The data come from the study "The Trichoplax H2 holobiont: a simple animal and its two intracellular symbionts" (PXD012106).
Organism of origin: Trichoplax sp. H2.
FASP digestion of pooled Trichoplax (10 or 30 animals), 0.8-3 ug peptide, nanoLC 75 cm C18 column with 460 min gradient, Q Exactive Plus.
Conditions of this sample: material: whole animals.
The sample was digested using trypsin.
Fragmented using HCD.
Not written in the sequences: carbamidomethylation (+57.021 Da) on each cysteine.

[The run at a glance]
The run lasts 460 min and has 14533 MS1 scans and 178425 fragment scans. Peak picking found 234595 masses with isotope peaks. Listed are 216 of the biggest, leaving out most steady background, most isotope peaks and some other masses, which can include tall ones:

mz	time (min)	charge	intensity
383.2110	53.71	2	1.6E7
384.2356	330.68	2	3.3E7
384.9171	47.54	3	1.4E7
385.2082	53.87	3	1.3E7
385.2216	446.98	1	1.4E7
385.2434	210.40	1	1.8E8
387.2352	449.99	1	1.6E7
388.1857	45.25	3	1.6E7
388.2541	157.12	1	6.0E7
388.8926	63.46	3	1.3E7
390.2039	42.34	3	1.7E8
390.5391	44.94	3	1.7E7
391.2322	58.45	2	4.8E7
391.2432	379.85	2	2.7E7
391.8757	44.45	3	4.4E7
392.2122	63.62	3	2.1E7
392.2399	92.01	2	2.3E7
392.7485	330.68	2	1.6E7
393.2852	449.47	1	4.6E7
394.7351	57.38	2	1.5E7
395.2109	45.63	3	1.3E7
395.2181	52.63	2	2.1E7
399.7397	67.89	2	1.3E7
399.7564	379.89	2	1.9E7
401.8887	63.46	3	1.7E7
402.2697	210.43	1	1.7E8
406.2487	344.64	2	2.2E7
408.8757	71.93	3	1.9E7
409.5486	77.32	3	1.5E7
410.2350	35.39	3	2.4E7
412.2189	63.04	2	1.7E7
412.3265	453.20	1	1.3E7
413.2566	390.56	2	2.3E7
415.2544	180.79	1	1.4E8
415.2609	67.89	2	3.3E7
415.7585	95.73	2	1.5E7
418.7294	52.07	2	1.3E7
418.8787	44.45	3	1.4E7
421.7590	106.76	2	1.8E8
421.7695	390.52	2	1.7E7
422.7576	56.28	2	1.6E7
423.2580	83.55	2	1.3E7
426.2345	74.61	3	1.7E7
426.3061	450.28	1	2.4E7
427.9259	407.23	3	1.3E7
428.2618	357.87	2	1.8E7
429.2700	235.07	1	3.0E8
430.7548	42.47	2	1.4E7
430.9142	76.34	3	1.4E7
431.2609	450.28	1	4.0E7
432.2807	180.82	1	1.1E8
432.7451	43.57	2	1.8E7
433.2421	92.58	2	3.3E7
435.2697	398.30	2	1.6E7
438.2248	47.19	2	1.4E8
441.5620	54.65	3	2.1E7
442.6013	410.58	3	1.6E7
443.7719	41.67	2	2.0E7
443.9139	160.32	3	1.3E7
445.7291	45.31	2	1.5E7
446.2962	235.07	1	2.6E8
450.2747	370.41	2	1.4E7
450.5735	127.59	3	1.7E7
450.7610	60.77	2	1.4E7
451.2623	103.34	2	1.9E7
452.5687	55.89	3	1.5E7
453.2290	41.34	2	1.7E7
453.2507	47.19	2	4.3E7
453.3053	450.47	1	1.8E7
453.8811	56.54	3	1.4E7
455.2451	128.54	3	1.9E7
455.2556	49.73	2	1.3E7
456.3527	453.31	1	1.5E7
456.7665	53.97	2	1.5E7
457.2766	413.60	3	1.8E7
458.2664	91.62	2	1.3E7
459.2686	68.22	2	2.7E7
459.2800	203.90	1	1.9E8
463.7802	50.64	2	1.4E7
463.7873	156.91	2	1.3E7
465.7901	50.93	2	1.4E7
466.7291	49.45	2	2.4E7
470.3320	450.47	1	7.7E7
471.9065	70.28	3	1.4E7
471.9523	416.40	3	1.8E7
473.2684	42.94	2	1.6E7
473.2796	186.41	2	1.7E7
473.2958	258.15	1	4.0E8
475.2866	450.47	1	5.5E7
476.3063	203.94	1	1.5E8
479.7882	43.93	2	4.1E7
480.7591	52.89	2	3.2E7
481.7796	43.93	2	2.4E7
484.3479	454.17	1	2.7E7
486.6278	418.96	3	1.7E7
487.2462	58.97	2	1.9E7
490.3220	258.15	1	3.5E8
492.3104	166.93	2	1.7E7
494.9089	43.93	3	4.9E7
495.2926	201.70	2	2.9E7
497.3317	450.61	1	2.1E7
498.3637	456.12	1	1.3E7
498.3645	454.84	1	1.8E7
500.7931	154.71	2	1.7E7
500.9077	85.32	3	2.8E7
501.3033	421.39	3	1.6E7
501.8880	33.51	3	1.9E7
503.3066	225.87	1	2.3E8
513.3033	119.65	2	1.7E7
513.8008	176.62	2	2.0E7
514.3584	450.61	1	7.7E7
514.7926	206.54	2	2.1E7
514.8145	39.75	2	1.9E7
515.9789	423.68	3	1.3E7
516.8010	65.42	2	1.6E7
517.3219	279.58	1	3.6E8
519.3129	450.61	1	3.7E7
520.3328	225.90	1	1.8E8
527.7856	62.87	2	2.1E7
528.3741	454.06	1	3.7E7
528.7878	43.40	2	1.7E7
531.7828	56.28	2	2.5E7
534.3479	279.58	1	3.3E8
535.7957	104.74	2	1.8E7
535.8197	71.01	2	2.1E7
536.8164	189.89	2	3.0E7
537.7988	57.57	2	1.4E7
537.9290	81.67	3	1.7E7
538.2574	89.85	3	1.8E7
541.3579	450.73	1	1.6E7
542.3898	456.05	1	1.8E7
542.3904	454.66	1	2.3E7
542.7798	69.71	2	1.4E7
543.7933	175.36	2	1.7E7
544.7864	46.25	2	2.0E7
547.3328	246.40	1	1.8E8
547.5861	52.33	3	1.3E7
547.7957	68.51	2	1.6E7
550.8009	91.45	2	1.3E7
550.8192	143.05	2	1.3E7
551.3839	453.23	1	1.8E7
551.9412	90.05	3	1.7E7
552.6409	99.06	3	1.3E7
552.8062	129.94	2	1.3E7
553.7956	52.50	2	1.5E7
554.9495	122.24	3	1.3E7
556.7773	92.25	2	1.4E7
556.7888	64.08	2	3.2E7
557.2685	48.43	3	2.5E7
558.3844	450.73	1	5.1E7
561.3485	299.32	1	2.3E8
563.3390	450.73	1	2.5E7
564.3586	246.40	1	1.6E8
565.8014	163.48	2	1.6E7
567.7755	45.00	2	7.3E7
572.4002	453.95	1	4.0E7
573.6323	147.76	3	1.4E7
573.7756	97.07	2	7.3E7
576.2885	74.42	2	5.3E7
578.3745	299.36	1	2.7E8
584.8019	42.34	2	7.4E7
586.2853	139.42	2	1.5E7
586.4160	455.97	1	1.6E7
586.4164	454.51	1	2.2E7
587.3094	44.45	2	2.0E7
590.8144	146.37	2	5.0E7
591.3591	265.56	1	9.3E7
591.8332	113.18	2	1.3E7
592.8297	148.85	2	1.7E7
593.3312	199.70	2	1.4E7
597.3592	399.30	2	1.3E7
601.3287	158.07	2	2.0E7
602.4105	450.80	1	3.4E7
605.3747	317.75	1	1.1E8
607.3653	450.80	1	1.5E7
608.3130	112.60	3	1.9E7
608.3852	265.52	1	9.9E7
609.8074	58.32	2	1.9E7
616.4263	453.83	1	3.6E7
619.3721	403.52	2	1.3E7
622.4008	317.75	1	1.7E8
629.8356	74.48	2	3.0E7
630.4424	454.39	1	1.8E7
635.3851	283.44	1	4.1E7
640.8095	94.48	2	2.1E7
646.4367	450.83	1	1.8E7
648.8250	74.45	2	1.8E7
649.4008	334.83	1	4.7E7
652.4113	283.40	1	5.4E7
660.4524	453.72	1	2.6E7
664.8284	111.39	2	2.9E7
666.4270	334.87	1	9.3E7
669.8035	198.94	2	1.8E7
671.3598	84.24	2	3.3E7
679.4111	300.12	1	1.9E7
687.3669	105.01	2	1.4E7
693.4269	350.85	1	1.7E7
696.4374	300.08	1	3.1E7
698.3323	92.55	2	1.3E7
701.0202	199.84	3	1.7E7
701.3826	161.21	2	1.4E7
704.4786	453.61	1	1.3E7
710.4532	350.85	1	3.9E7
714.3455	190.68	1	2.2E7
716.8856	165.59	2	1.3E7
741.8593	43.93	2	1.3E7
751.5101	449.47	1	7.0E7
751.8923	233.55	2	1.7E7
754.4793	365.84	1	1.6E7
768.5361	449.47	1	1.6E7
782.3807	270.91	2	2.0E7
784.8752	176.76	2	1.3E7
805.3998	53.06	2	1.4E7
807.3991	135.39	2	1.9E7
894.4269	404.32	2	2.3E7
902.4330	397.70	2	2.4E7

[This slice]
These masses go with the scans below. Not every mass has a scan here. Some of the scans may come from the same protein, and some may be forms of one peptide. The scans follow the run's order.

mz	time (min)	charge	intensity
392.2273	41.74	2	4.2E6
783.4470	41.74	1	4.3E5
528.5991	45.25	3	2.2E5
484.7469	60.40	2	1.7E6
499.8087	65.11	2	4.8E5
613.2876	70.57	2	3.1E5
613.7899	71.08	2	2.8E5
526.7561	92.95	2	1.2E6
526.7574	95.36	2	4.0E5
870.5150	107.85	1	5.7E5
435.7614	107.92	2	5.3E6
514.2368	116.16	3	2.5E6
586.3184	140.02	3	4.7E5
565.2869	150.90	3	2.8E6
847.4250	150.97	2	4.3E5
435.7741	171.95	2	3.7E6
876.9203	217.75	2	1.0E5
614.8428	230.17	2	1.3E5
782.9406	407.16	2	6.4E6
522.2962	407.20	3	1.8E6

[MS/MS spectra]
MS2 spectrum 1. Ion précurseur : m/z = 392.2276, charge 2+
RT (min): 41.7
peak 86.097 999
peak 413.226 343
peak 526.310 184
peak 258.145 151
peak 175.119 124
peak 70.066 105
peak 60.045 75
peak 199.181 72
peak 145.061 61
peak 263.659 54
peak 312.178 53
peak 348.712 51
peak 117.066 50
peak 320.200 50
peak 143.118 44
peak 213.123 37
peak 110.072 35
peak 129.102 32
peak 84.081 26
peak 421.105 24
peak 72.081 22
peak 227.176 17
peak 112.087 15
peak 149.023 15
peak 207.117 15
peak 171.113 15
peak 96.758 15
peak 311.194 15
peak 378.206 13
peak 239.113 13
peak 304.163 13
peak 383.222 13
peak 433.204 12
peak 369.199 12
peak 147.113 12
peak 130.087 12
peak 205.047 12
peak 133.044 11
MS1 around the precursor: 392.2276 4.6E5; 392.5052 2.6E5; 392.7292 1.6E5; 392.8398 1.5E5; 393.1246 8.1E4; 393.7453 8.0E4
Match: SGLITHR
Probability: 0.99
From: K Homology domain-containing protein (TRIADDRAFT_64399, B3SCJ7, Trichoplax adhaerens)
Fragment matches:
60.045 → a1
86.097 → Imm-L/I
110.072 → Imm-H
112.087 → Imm-R-17
117.066 → a2
143.118 → internal GL-28
145.061 → b2
171.113 → internal GL
175.119 → y1
199.181 → internal LI-28
227.176 → internal LI
239.113 → internal TH
258.145 → b3
263.659 → y4^2+
311.194 → y5-18^2+
312.178 → y2
320.200 → y5^2+
348.712 → y6^2+
383.222 → precursor-18^2+
413.226 → y3
526.310 → y4

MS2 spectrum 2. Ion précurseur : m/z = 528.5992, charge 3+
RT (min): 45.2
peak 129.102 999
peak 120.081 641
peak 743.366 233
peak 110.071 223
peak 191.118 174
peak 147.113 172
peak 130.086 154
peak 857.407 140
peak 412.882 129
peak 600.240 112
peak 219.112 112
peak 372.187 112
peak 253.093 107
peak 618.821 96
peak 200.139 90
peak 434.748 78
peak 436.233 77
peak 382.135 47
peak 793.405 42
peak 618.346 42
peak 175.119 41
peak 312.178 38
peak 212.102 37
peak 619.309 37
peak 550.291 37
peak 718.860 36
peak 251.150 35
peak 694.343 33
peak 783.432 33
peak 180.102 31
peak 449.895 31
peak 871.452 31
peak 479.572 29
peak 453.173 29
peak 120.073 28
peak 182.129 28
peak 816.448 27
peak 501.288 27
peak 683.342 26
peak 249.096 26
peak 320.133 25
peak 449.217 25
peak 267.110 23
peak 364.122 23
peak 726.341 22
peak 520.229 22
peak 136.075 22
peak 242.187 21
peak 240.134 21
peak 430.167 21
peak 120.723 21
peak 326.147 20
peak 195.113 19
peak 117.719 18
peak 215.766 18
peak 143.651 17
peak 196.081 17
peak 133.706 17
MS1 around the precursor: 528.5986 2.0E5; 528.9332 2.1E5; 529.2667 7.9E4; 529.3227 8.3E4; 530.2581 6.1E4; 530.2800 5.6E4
Match: FAEHDIKPNQQEK
Probability: 0.99
From: Hexosyltransferase (TRIADDRAFT_21241, B3RN75, Trichoplax adhaerens)
Fragment matches:
110.071 → Imm-H
120.081 → Imm-F
129.102 → y1-18
130.086 → y1-17
147.113 → y1
191.118 → a2
212.102 → internal PN
219.112 → b2
242.187 → internal IK
249.096 → internal EH-18
253.093 → internal HD
267.110 → internal EH
364.122 → internal EHD-18
372.187 → y6^2+
382.135 → internal EHD
412.882 → y10^3+
436.233 → y7^2+
453.173 → internal AEHD
479.572 → y12^3+
550.291 → y9^2+
600.240 → b5
618.821 → y10^2+
683.342 → y11^2+
718.860 → y12^2+
726.341 → y6-17
743.366 → y6
871.452 → y7

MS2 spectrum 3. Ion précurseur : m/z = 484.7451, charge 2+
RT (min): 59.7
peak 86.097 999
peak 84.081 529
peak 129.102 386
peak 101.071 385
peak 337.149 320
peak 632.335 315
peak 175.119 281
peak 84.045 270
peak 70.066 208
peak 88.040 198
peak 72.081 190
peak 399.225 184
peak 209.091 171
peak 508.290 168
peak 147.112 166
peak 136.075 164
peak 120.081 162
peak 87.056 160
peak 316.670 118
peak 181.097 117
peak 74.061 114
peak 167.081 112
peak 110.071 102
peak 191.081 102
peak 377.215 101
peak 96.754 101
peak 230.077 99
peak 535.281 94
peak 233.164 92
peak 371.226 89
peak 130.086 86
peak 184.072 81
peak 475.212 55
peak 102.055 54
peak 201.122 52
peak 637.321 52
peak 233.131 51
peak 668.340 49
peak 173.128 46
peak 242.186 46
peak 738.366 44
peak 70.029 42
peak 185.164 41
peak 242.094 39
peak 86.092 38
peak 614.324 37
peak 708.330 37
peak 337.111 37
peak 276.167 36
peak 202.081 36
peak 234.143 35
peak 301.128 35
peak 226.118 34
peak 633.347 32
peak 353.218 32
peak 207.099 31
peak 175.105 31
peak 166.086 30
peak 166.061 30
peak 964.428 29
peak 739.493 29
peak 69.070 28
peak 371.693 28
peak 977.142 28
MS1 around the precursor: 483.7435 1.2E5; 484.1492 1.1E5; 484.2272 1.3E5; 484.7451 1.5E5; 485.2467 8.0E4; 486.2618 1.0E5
Match: (-17.03)-QPQPGTTTR
Probability: 0.99
From: K Homology domain-containing protein (TRIADDRAFT_64399, B3SCJ7, Trichoplax adhaerens)
Fragment matches:
70.066 → Imm-P
74.061 → Imm-T
84.045 → a1
101.071 → Imm-Q
175.119 → y1
181.097 → a2
191.081 → b2-18
209.091 → b2
276.167 → y2
316.670 → y6^2+
337.149 → b3
371.693 → y7-18^2+
377.215 → y3
535.281 → y5
614.324 → y6-18
632.335 → y6

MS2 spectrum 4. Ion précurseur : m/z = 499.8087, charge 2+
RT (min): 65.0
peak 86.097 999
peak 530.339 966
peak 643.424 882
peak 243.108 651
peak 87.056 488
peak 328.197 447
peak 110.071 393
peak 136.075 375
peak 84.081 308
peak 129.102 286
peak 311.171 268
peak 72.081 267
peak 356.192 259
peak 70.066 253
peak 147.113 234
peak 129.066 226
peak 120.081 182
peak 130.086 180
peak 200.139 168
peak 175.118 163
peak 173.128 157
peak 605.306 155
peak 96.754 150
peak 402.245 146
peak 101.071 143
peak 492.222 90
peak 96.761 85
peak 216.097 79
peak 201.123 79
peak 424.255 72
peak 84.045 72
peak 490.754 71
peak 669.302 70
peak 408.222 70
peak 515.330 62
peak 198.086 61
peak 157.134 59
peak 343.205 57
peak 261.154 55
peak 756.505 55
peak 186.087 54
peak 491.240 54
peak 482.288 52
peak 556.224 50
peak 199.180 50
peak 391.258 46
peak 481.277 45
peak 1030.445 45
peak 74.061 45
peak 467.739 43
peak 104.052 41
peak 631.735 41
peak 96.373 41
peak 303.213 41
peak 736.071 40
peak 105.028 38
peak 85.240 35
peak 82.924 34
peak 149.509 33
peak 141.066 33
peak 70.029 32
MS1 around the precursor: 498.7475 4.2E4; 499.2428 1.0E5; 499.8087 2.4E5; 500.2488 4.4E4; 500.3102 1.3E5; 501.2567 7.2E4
Match: AGNIIGGIRK
Probability: 0.99
From: K Homology domain-containing protein (TRIADDRAFT_64399, B3SCJ7, Trichoplax adhaerens)
Fragment matches:
84.081 → Imm-K-17
86.097 → Imm-L/I
87.056 → Imm-N
101.071 → a2
129.066 → b2
129.102 → y1-18
130.086 → y1-17
147.113 → y1
243.108 → b3
303.213 → y2
328.197 → a4
356.192 → b4
530.339 → y5
643.424 → y6
756.505 → y7

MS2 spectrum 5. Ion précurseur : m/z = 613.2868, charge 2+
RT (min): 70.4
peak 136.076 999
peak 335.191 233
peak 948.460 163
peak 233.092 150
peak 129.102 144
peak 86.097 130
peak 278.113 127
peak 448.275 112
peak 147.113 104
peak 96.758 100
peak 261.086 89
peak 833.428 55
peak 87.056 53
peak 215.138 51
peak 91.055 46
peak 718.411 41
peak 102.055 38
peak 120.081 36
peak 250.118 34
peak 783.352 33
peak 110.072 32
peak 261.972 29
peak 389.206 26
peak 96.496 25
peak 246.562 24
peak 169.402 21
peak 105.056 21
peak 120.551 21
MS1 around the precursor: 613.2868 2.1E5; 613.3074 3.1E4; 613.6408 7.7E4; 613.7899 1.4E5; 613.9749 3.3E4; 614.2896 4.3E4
Match: YNDDGNVISTK
Probability: 0.99
From: Uncharacterized protein (TRIADDRAFT_53112, B3RNC2, Trichoplax adhaerens)
Fragment matches:
86.097 → Imm-L/I
87.056 → Imm-N
129.102 → y1-18
136.076 → Imm-Y
147.113 → y1
250.118 → a2
261.086 → b2-17
278.113 → b2
335.191 → y3
448.275 → y4
718.411 → y7
833.428 → y8
948.460 → y9

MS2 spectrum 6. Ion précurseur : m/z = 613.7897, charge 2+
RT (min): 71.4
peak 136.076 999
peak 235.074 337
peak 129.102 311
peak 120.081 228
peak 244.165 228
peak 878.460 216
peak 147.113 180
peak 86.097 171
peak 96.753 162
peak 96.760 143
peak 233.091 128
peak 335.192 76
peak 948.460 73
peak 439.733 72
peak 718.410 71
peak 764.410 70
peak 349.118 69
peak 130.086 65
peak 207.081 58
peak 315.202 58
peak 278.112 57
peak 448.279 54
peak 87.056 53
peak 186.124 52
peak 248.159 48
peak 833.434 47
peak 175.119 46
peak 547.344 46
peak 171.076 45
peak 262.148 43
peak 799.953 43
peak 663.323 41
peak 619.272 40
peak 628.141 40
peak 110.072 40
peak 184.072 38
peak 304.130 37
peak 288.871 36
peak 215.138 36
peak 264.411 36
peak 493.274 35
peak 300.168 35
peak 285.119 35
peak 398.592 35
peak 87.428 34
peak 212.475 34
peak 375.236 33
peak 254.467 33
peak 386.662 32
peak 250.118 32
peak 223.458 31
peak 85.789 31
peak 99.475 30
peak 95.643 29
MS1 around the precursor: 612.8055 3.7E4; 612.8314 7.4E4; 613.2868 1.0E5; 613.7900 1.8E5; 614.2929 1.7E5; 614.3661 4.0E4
Match: YNDDGNVISTK picked at isotope +1
Probability: 0.99
From: Uncharacterized protein (TRIADDRAFT_53112, B3RNC2, Trichoplax adhaerens)
Fragment matches:
86.097 → Imm-L/I
87.056 → Imm-N
129.102 → y1-18
130.086 → y1-17
136.076 → Imm-Y
147.113 → y1
248.159 → y2
250.118 → a2
278.112 → b2
335.192 → y3
448.279 → y4
547.344 → y5
718.410 → y7
833.434 → y8
948.460 → y9

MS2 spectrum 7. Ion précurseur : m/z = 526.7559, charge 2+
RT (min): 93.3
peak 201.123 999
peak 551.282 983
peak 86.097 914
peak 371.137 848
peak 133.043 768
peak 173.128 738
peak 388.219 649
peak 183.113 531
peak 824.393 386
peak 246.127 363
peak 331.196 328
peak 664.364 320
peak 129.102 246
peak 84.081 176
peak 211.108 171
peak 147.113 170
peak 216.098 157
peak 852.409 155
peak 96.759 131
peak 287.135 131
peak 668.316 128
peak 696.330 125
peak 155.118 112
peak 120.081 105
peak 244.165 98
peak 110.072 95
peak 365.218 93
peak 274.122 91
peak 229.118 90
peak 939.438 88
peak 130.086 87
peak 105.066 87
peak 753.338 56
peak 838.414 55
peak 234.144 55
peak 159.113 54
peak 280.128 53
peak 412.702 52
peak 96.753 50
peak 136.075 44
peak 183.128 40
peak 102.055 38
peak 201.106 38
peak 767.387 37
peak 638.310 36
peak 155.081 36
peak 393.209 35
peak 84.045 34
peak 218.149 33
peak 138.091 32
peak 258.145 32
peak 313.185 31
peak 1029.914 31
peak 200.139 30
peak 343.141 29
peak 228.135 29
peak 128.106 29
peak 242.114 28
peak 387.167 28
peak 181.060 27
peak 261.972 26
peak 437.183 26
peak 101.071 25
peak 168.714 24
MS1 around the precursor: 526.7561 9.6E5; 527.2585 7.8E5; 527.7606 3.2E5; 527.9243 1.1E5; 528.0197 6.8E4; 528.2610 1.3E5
Match: EVCIYGPSK
Probability: 0.99
From: K Homology domain-containing protein (TRIADDRAFT_64399, B3SCJ7, Trichoplax adhaerens)
Fragment matches:
84.045 → Imm-E-18
84.081 → Imm-K-17
86.097 → Imm-L/I
102.055 → a1
129.102 → y1-18
130.086 → y1-17
133.043 → Imm-C(cam)
136.075 → Imm-Y
147.113 → y1
155.081 → internal GP
201.123 → a2
211.108 → b2-18
229.118 → b2
234.144 → y2
242.114 → internal GPS
246.127 → internal CI-28
274.122 → internal CI
313.185 → y3-18
331.196 → y3
371.137 → b3-18
388.219 → y4
412.702 → y7^2+
437.183 → internal CIY
551.282 → y5
664.364 → y6
824.393 → y7

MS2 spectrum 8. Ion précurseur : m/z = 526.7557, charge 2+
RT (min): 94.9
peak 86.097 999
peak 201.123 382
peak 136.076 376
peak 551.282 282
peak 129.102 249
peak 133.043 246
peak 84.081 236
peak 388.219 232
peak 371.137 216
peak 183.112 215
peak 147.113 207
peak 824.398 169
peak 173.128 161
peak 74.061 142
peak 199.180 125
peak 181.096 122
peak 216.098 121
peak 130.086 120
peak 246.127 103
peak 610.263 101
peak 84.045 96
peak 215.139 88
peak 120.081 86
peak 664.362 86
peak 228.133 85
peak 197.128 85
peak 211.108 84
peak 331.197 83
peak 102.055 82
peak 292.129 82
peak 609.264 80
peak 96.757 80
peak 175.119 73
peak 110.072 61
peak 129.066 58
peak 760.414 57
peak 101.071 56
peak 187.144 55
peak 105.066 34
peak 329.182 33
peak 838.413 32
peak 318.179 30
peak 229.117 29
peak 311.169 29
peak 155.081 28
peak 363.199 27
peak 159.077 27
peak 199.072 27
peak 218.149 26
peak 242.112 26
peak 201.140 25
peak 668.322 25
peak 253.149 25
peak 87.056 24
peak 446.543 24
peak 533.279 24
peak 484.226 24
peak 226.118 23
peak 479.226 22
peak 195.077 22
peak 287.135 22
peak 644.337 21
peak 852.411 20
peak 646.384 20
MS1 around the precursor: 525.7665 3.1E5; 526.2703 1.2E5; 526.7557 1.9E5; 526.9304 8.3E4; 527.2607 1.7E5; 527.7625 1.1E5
Same precursor as scan 7, but 2 min later. The peaks in common include scan 7's b2, y1, y3, y4, y5, y6 and y7.
Match: EVCIYGPSK
Probability: 0.99
From: K Homology domain-containing protein (TRIADDRAFT_64399, B3SCJ7, Trichoplax adhaerens)
Fragment matches:
84.045 → Imm-E-18
84.081 → Imm-K-17
86.097 → Imm-L/I
102.055 → a1
129.102 → y1-18
130.086 → y1-17
133.043 → Imm-C(cam)
136.076 → Imm-Y
147.113 → y1
155.081 → internal GP
201.123 → a2
211.108 → b2-18
229.117 → b2
242.112 → internal GPS
331.197 → y3
371.137 → b3-18
388.219 → y4
484.226 → b4-18
551.282 → y5
664.362 → y6
824.398 → y7

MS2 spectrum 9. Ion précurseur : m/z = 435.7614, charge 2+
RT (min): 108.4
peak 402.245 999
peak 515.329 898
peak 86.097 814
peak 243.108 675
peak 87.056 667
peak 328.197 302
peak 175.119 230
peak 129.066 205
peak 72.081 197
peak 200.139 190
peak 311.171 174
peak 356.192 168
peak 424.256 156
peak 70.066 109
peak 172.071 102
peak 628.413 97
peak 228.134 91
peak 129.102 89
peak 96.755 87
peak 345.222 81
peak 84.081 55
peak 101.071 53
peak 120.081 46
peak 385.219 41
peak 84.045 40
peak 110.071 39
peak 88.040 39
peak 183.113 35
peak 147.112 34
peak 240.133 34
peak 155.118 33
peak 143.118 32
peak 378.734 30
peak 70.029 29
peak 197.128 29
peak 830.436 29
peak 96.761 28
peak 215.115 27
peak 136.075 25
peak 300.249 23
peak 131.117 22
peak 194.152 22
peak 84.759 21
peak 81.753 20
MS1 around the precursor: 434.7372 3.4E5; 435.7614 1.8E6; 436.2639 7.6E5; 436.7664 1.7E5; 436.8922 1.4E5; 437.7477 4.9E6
Compared with scan 4, the neutral mass is about 128.09 Da lighter. Recurring here: that scan's b2, b3 and b4. Moved by the same mass: that scan's y2 to 175.119 (y1 here), y5 to 402.245 (y4 here), y6 to 515.329 (y5 here), y7 to 628.413 (y6 here).
Match: AGNIIGGIR
Probability: 0.99
From: K Homology domain-containing protein (TRIADDRAFT_64399, B3SCJ7, Trichoplax adhaerens)
Fragment matches:
86.097 → Imm-L/I
87.056 → Imm-N
101.071 → a2
129.066 → b2
172.071 → internal GN
175.119 → y1
200.139 → internal NI-28
215.115 → a3
228.134 → internal NI
243.108 → b3
328.197 → y3-17
345.222 → y3
356.192 → b4
385.219 → y4-17
402.245 → y4
515.329 → y5
628.413 → y6

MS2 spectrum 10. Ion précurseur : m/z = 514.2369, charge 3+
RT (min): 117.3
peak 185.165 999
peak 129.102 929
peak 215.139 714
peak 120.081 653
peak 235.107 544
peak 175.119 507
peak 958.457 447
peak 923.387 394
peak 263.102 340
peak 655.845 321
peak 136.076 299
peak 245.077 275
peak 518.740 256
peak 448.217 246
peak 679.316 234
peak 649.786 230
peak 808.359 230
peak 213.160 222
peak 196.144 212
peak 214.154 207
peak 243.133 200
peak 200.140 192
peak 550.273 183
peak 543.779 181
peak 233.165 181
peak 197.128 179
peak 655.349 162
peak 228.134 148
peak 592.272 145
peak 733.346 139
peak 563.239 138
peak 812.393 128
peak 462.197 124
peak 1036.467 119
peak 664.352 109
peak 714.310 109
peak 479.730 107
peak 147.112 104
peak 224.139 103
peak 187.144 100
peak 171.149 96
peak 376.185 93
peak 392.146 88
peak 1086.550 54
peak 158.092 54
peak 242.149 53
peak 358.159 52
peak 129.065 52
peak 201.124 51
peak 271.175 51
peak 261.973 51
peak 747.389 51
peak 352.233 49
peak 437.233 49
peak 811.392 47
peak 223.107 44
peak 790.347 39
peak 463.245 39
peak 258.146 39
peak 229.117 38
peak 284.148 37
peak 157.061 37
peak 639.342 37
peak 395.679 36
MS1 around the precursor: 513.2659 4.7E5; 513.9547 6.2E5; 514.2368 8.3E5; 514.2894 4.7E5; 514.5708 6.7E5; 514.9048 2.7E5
Match: IEDFIDEESCKR
Probability: 0.99
From: K Homology domain-containing protein (TRIADDRAFT_64399, B3SCJ7, Trichoplax adhaerens)
Fragment matches:
120.081 → Imm-F
158.092 → y1-17
175.119 → y1
215.139 → a2
243.133 → b2
358.159 → b3
376.185 → internal DFI
392.146 → internal EDF
395.679 → y6-18^2+
462.197 → y7^2+
463.245 → y3
518.740 → y8^2+
550.273 → y4
592.272 → y9^2+
649.786 → y10^2+
679.316 → y5
714.310 → y11^2+
790.347 → y6-18
808.359 → y6
923.387 → y7
1036.467 → y8

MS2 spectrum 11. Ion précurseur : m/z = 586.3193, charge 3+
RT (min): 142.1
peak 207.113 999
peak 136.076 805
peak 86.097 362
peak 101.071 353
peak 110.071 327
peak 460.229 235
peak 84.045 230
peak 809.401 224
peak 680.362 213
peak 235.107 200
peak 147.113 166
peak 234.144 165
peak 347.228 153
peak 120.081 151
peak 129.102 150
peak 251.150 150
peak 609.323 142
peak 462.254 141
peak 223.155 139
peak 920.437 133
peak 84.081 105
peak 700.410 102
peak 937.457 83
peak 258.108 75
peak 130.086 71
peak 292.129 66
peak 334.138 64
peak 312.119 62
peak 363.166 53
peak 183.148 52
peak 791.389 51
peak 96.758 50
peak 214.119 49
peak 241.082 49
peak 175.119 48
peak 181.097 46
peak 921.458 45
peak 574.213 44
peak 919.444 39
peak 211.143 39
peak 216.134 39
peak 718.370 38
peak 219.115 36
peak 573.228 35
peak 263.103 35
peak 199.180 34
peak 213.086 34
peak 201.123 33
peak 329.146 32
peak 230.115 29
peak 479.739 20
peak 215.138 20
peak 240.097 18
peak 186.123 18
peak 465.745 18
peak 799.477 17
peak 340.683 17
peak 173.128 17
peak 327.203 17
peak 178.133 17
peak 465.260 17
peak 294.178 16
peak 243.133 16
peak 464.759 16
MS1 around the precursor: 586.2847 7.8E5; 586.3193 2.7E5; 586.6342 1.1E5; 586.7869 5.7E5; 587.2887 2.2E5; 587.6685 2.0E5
Match: HLLVENDHVGAVIGQR
Probability: 0.90
From: K Homology domain-containing protein (TRIADDRAFT_64399, B3SCJ7, Trichoplax adhaerens)
Fragment matches:
84.045 → Imm-E-18
86.097 → Imm-L/I
101.071 → Imm-Q
110.071 → Imm-H
175.119 → y1
223.155 → a2
251.150 → b2
479.739 → b8^2+
700.410 → y7
799.477 → y8
Likely co-fragmented peptide: AYQEAFDLSK, 2+, precursor 586.28. Ions: y1 147.113, y2 234.144, b2 235.107, y3 347.228, b3 363.166, y4 462.254, y5 609.323, y6 680.362, y7 809.401, y8 937.457

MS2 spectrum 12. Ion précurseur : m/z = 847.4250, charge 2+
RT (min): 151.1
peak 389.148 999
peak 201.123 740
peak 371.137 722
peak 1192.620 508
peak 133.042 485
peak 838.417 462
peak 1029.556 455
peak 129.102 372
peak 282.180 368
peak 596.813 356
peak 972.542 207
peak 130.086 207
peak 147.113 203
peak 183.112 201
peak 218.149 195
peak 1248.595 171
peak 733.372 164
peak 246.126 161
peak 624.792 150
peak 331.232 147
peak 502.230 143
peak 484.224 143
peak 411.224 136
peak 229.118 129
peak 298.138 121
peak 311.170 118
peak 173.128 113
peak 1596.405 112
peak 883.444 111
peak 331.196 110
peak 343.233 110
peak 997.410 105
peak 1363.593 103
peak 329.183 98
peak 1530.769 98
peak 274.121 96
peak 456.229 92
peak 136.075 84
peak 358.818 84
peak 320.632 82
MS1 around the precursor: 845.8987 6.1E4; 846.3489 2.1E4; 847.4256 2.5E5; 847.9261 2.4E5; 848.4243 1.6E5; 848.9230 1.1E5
Compared with scan 7, the neutral mass is about 641.34 Da heavier. The peaks in common include scan 7's b2 and y1. Moved by the same mass, divided by the ion's charge: scan 7's y3 to 972.542 (y9 here), y4 to 1029.556 (y10 here), y5 to 1192.620 (y11 here), y7^2+ to 733.372 (y13^2+ here).
Match: EVCIYGPSKDVDLAK
Probability: 0.99
From: K Homology domain-containing protein (TRIADDRAFT_64399, B3SCJ7, Trichoplax adhaerens)
Fragment matches:
129.102 → y1-18
130.086 → y1-17
133.042 → Imm-C(cam)
136.075 → Imm-Y
147.113 → y1
201.123 → a2
218.149 → y2
229.118 → b2
246.126 → internal CI-28
274.121 → internal CI
331.232 → y3
371.137 → b3-18
389.148 → b3
484.224 → b4-18
502.230 → b4
596.813 → y11^2+
624.792 → b11^2+
733.372 → y13^2+
838.417 → precursor-18^2+
972.542 → y9
1029.556 → y10
1192.620 → y11
1248.595 → b11

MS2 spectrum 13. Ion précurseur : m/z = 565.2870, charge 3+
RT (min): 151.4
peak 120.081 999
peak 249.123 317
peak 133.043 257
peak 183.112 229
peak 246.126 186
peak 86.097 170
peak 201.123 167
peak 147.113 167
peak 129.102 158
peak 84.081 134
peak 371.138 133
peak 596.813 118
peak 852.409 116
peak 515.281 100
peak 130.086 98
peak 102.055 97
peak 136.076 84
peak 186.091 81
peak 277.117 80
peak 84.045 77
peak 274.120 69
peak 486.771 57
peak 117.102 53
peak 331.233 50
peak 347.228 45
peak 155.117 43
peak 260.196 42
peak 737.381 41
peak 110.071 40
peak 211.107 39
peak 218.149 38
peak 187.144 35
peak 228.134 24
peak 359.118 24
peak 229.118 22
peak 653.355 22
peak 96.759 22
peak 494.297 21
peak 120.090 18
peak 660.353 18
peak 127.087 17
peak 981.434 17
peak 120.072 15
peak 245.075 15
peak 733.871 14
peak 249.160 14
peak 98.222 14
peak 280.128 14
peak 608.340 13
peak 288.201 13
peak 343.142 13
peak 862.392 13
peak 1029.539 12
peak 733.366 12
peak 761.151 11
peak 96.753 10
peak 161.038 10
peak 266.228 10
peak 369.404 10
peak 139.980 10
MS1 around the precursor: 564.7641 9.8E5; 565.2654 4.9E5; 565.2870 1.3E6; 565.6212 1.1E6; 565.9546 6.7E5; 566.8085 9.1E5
Same neutral mass as scan 12, at another charge and at about the same time. Shared peaks include that scan's b2, y1, y2, y3, y11^2+ and y13^2+.
Match: EVCIYGPSKDVDLAK
Probability: 0.99
From: K Homology domain-containing protein (TRIADDRAFT_64399, B3SCJ7, Trichoplax adhaerens)
Fragment matches:
84.045 → Imm-E-18
84.081 → Imm-K-17
86.097 → Imm-L/I
102.055 → a1
129.102 → y1-18
130.086 → y1-17
133.043 → Imm-C(cam)
136.076 → Imm-Y
147.113 → y1
201.123 → a2
211.107 → b2-18
218.149 → y2
229.118 → b2
331.233 → y3
371.138 → b3-18
486.771 → y9^2+
515.281 → y10^2+
596.813 → y11^2+
653.355 → y12^2+
660.353 → y6
733.366 → y13^2+
733.871 → y13^2+ M+1
Likely co-fragmented peptide: FEDENFSLK, 2+, precursor 564.76. Ions: y2 260.196, b2 277.117, y3 347.228, y4 494.297, y5 608.340, y6 737.381, y7 852.409

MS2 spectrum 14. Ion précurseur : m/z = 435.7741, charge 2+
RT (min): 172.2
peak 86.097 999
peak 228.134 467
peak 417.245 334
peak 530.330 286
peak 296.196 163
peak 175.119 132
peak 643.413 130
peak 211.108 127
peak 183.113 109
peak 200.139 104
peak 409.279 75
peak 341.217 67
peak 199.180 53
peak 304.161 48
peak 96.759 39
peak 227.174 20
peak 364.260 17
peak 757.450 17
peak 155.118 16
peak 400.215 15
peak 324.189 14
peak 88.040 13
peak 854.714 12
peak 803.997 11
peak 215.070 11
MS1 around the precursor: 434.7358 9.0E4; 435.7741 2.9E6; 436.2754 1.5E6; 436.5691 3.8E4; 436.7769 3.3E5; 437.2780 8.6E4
Match: LNILLER
Probability: 0.99
From: K Homology domain-containing protein (TRIADDRAFT_64399, B3SCJ7, Trichoplax adhaerens)
Fragment matches:
86.097 → Imm-L/I
175.119 → y1
199.180 → internal IL-28
200.139 → a2
211.108 → b2-17
227.174 → internal IL
228.134 → b2
304.161 → y2
324.189 → b3-17
341.217 → b3
400.215 → y3-17
417.245 → y3
530.330 → y4
643.413 → y5
757.450 → y6

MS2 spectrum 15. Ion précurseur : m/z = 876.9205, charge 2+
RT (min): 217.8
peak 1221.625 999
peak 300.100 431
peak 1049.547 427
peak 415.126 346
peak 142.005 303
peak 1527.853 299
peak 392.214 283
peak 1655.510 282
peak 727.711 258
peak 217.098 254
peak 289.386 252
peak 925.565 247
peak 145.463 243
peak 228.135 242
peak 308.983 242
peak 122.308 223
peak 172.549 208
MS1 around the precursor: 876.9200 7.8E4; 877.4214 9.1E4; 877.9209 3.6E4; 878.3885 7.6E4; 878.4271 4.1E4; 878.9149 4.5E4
Match: EGMDVTAIENTVTTGSK
Probability: 0.60
From: Uncharacterized protein (TRIADDRAFT_53112, B3RNC2, Trichoplax adhaerens), if the peptide is right
Fragment matches:
300.100 → b3-18
392.214 → y4
415.126 → b4-18
1049.547 → y10
1221.625 → y12

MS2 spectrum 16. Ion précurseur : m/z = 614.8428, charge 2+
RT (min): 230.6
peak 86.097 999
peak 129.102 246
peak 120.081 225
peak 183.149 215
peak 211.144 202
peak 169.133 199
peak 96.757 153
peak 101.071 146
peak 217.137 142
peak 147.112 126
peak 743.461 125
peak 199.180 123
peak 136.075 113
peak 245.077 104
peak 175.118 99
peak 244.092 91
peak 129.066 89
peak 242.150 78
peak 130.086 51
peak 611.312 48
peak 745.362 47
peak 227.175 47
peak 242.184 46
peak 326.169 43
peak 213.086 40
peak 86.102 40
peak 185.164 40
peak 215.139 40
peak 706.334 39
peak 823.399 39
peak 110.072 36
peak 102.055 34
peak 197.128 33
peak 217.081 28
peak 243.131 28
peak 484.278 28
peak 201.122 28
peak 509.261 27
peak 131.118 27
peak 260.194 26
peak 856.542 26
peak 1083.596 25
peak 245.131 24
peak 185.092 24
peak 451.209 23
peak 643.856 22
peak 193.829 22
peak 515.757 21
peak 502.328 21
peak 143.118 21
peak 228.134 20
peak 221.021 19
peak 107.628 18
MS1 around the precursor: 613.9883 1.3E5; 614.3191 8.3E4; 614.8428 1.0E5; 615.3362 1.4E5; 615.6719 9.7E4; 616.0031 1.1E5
Match: GADEILQIEIK
Probability: 0.99
From: Uncharacterized protein (TRIADDRAFT_53112, B3RNC2, Trichoplax adhaerens)
Fragment matches:
86.097 → Imm-L/I
101.071 → a2
102.055 → Imm-E
129.066 → b2
129.102 → y1-18
130.086 → y1-17
147.112 → y1
242.184 → y2-18
244.092 → b3
260.194 → y2
484.278 → internal EILQ
502.328 → y4
743.461 → y6
856.542 → y7
1083.596 → y9-17

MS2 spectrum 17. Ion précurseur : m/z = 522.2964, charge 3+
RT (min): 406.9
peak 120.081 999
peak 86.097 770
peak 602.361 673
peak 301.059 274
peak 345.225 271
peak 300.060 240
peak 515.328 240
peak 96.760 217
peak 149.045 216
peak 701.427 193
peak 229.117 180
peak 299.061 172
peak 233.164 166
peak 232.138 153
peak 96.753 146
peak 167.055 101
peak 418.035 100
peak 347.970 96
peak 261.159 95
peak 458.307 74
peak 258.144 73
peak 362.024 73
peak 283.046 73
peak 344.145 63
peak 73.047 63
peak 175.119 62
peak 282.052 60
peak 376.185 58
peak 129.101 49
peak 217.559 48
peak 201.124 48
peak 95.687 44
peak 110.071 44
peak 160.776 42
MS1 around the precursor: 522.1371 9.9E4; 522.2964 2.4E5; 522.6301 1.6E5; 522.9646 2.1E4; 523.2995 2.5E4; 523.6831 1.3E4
Match: FLVEDLFVSGLIGR
Probability: 0.99
From: K Homology domain-containing protein (TRIADDRAFT_64399, B3SCJ7, Trichoplax adhaerens)
Fragment matches:
86.097 → Imm-L/I
120.081 → Imm-F
175.119 → y1
201.124 → internal VE-28
229.117 → internal VE
232.138 → y2
233.164 → a2
258.144 → internal SGL
261.159 → b2
344.145 → internal VED
345.225 → y3
376.185 → internal DLF
458.307 → y4
515.328 → y5
602.361 → y6
701.427 → y7

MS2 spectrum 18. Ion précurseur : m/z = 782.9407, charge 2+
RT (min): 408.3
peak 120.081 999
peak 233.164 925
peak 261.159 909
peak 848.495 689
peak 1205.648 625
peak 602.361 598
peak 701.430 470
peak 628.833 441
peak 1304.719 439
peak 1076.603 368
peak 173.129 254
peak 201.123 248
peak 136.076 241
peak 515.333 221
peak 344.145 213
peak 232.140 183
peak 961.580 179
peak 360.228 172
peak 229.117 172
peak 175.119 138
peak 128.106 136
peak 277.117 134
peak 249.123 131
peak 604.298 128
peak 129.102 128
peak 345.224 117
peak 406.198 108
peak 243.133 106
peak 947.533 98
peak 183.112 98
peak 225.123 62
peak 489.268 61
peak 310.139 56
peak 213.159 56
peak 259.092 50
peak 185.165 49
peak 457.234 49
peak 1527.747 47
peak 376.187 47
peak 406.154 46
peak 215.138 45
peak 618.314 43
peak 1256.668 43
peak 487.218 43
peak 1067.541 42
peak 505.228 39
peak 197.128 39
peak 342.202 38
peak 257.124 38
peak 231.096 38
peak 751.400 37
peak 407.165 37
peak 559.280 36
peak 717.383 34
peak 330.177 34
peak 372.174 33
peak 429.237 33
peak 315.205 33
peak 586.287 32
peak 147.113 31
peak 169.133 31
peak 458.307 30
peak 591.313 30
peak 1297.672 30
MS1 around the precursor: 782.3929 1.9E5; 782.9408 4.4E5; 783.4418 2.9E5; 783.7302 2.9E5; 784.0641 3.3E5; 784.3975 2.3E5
Same neutral mass as scan 17, in a different charge state. Shared peaks include scan 17's b2, y1, y2, y3, y4, y5, y6 and y7.
Match: FLVEDLFVSGLIGR
Probability: 0.99
From: K Homology domain-containing protein (TRIADDRAFT_64399, B3SCJ7, Trichoplax adhaerens)
Fragment matches:
120.081 → Imm-F
175.119 → y1
185.165 → internal LV-28
201.123 → internal VE-28
213.159 → internal LV
229.117 → internal VE
232.140 → y2
233.164 → a2
261.159 → b2
342.202 → internal LVE
344.145 → internal VED
345.224 → y3
360.228 → b3
376.187 → internal DLF
458.307 → y4
489.268 → b4
505.228 → internal EDLF
515.333 → y5
586.287 → b5-18
602.361 → y6
604.298 → b5
701.430 → y7
717.383 → b6
848.495 → y8
961.580 → y9
1076.603 → y10
1205.648 → y11
1304.719 → y12

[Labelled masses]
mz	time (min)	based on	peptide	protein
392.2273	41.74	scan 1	SGLITHR	K Homology domain-containing protein (B3SCJ7)
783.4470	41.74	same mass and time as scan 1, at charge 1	SGLITHR	K Homology domain-containing protein (B3SCJ7)
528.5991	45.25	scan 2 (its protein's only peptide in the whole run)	FAEHDIKPNQQEK	Hexosyltransferase (B3RN75) (rests on one peptide)
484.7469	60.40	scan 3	(-17.03)-QPQPGTTTR	K Homology domain-containing protein (B3SCJ7)
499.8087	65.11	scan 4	AGNIIGGIRK	K Homology domain-containing protein (B3SCJ7)
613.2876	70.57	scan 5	YNDDGNVISTK	Uncharacterized protein (B3RNC2)
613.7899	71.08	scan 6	YNDDGNVISTK picked at isotope +1	Uncharacterized protein (B3RNC2)
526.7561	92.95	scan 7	EVCIYGPSK	K Homology domain-containing protein (B3SCJ7)
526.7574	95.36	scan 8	EVCIYGPSK	K Homology domain-containing protein (B3SCJ7)
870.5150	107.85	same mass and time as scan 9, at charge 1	AGNIIGGIR	K Homology domain-containing protein (B3SCJ7)
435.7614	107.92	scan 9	AGNIIGGIR	K Homology domain-containing protein (B3SCJ7)
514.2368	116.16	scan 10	IEDFIDEESCKR	K Homology domain-containing protein (B3SCJ7)
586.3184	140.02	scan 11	HLLVENDHVGAVIGQR	K Homology domain-containing protein (B3SCJ7)
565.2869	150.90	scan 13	EVCIYGPSKDVDLAK	K Homology domain-containing protein (B3SCJ7)
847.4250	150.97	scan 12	EVCIYGPSKDVDLAK	K Homology domain-containing protein (B3SCJ7)
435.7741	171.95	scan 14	LNILLER	K Homology domain-containing protein (B3SCJ7)
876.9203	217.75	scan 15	EGMDVTAIENTVTTGSK (uncertain)	Uncharacterized protein (B3RNC2), if the peptide is right
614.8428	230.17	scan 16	GADEILQIEIK	Uncharacterized protein (B3RNC2)
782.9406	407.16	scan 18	FLVEDLFVSGLIGR	K Homology domain-containing protein (B3SCJ7)
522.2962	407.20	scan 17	FLVEDLFVSGLIGR	K Homology domain-containing protein (B3SCJ7)

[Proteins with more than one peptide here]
- Scans 1, 3, 4, 7, 8, 9, 10, 11, 12, 13, 14, 17 and 18: 10 peptides of K Homology domain-containing protein (TRIADDRAFT_64399, B3SCJ7, Trichoplax adhaerens). These scans cover residues 69-99, 107-133, 140-146, 158-173 and 193-201 of its 229 residues.
- Scans 5, 6 and 16: 2 peptides of Uncharacterized protein (TRIADDRAFT_53112, B3RNC2, Trichoplax adhaerens). These scans cover residues 51-61 and 149-159 of its 316 residues. Scan 15 may belong here too.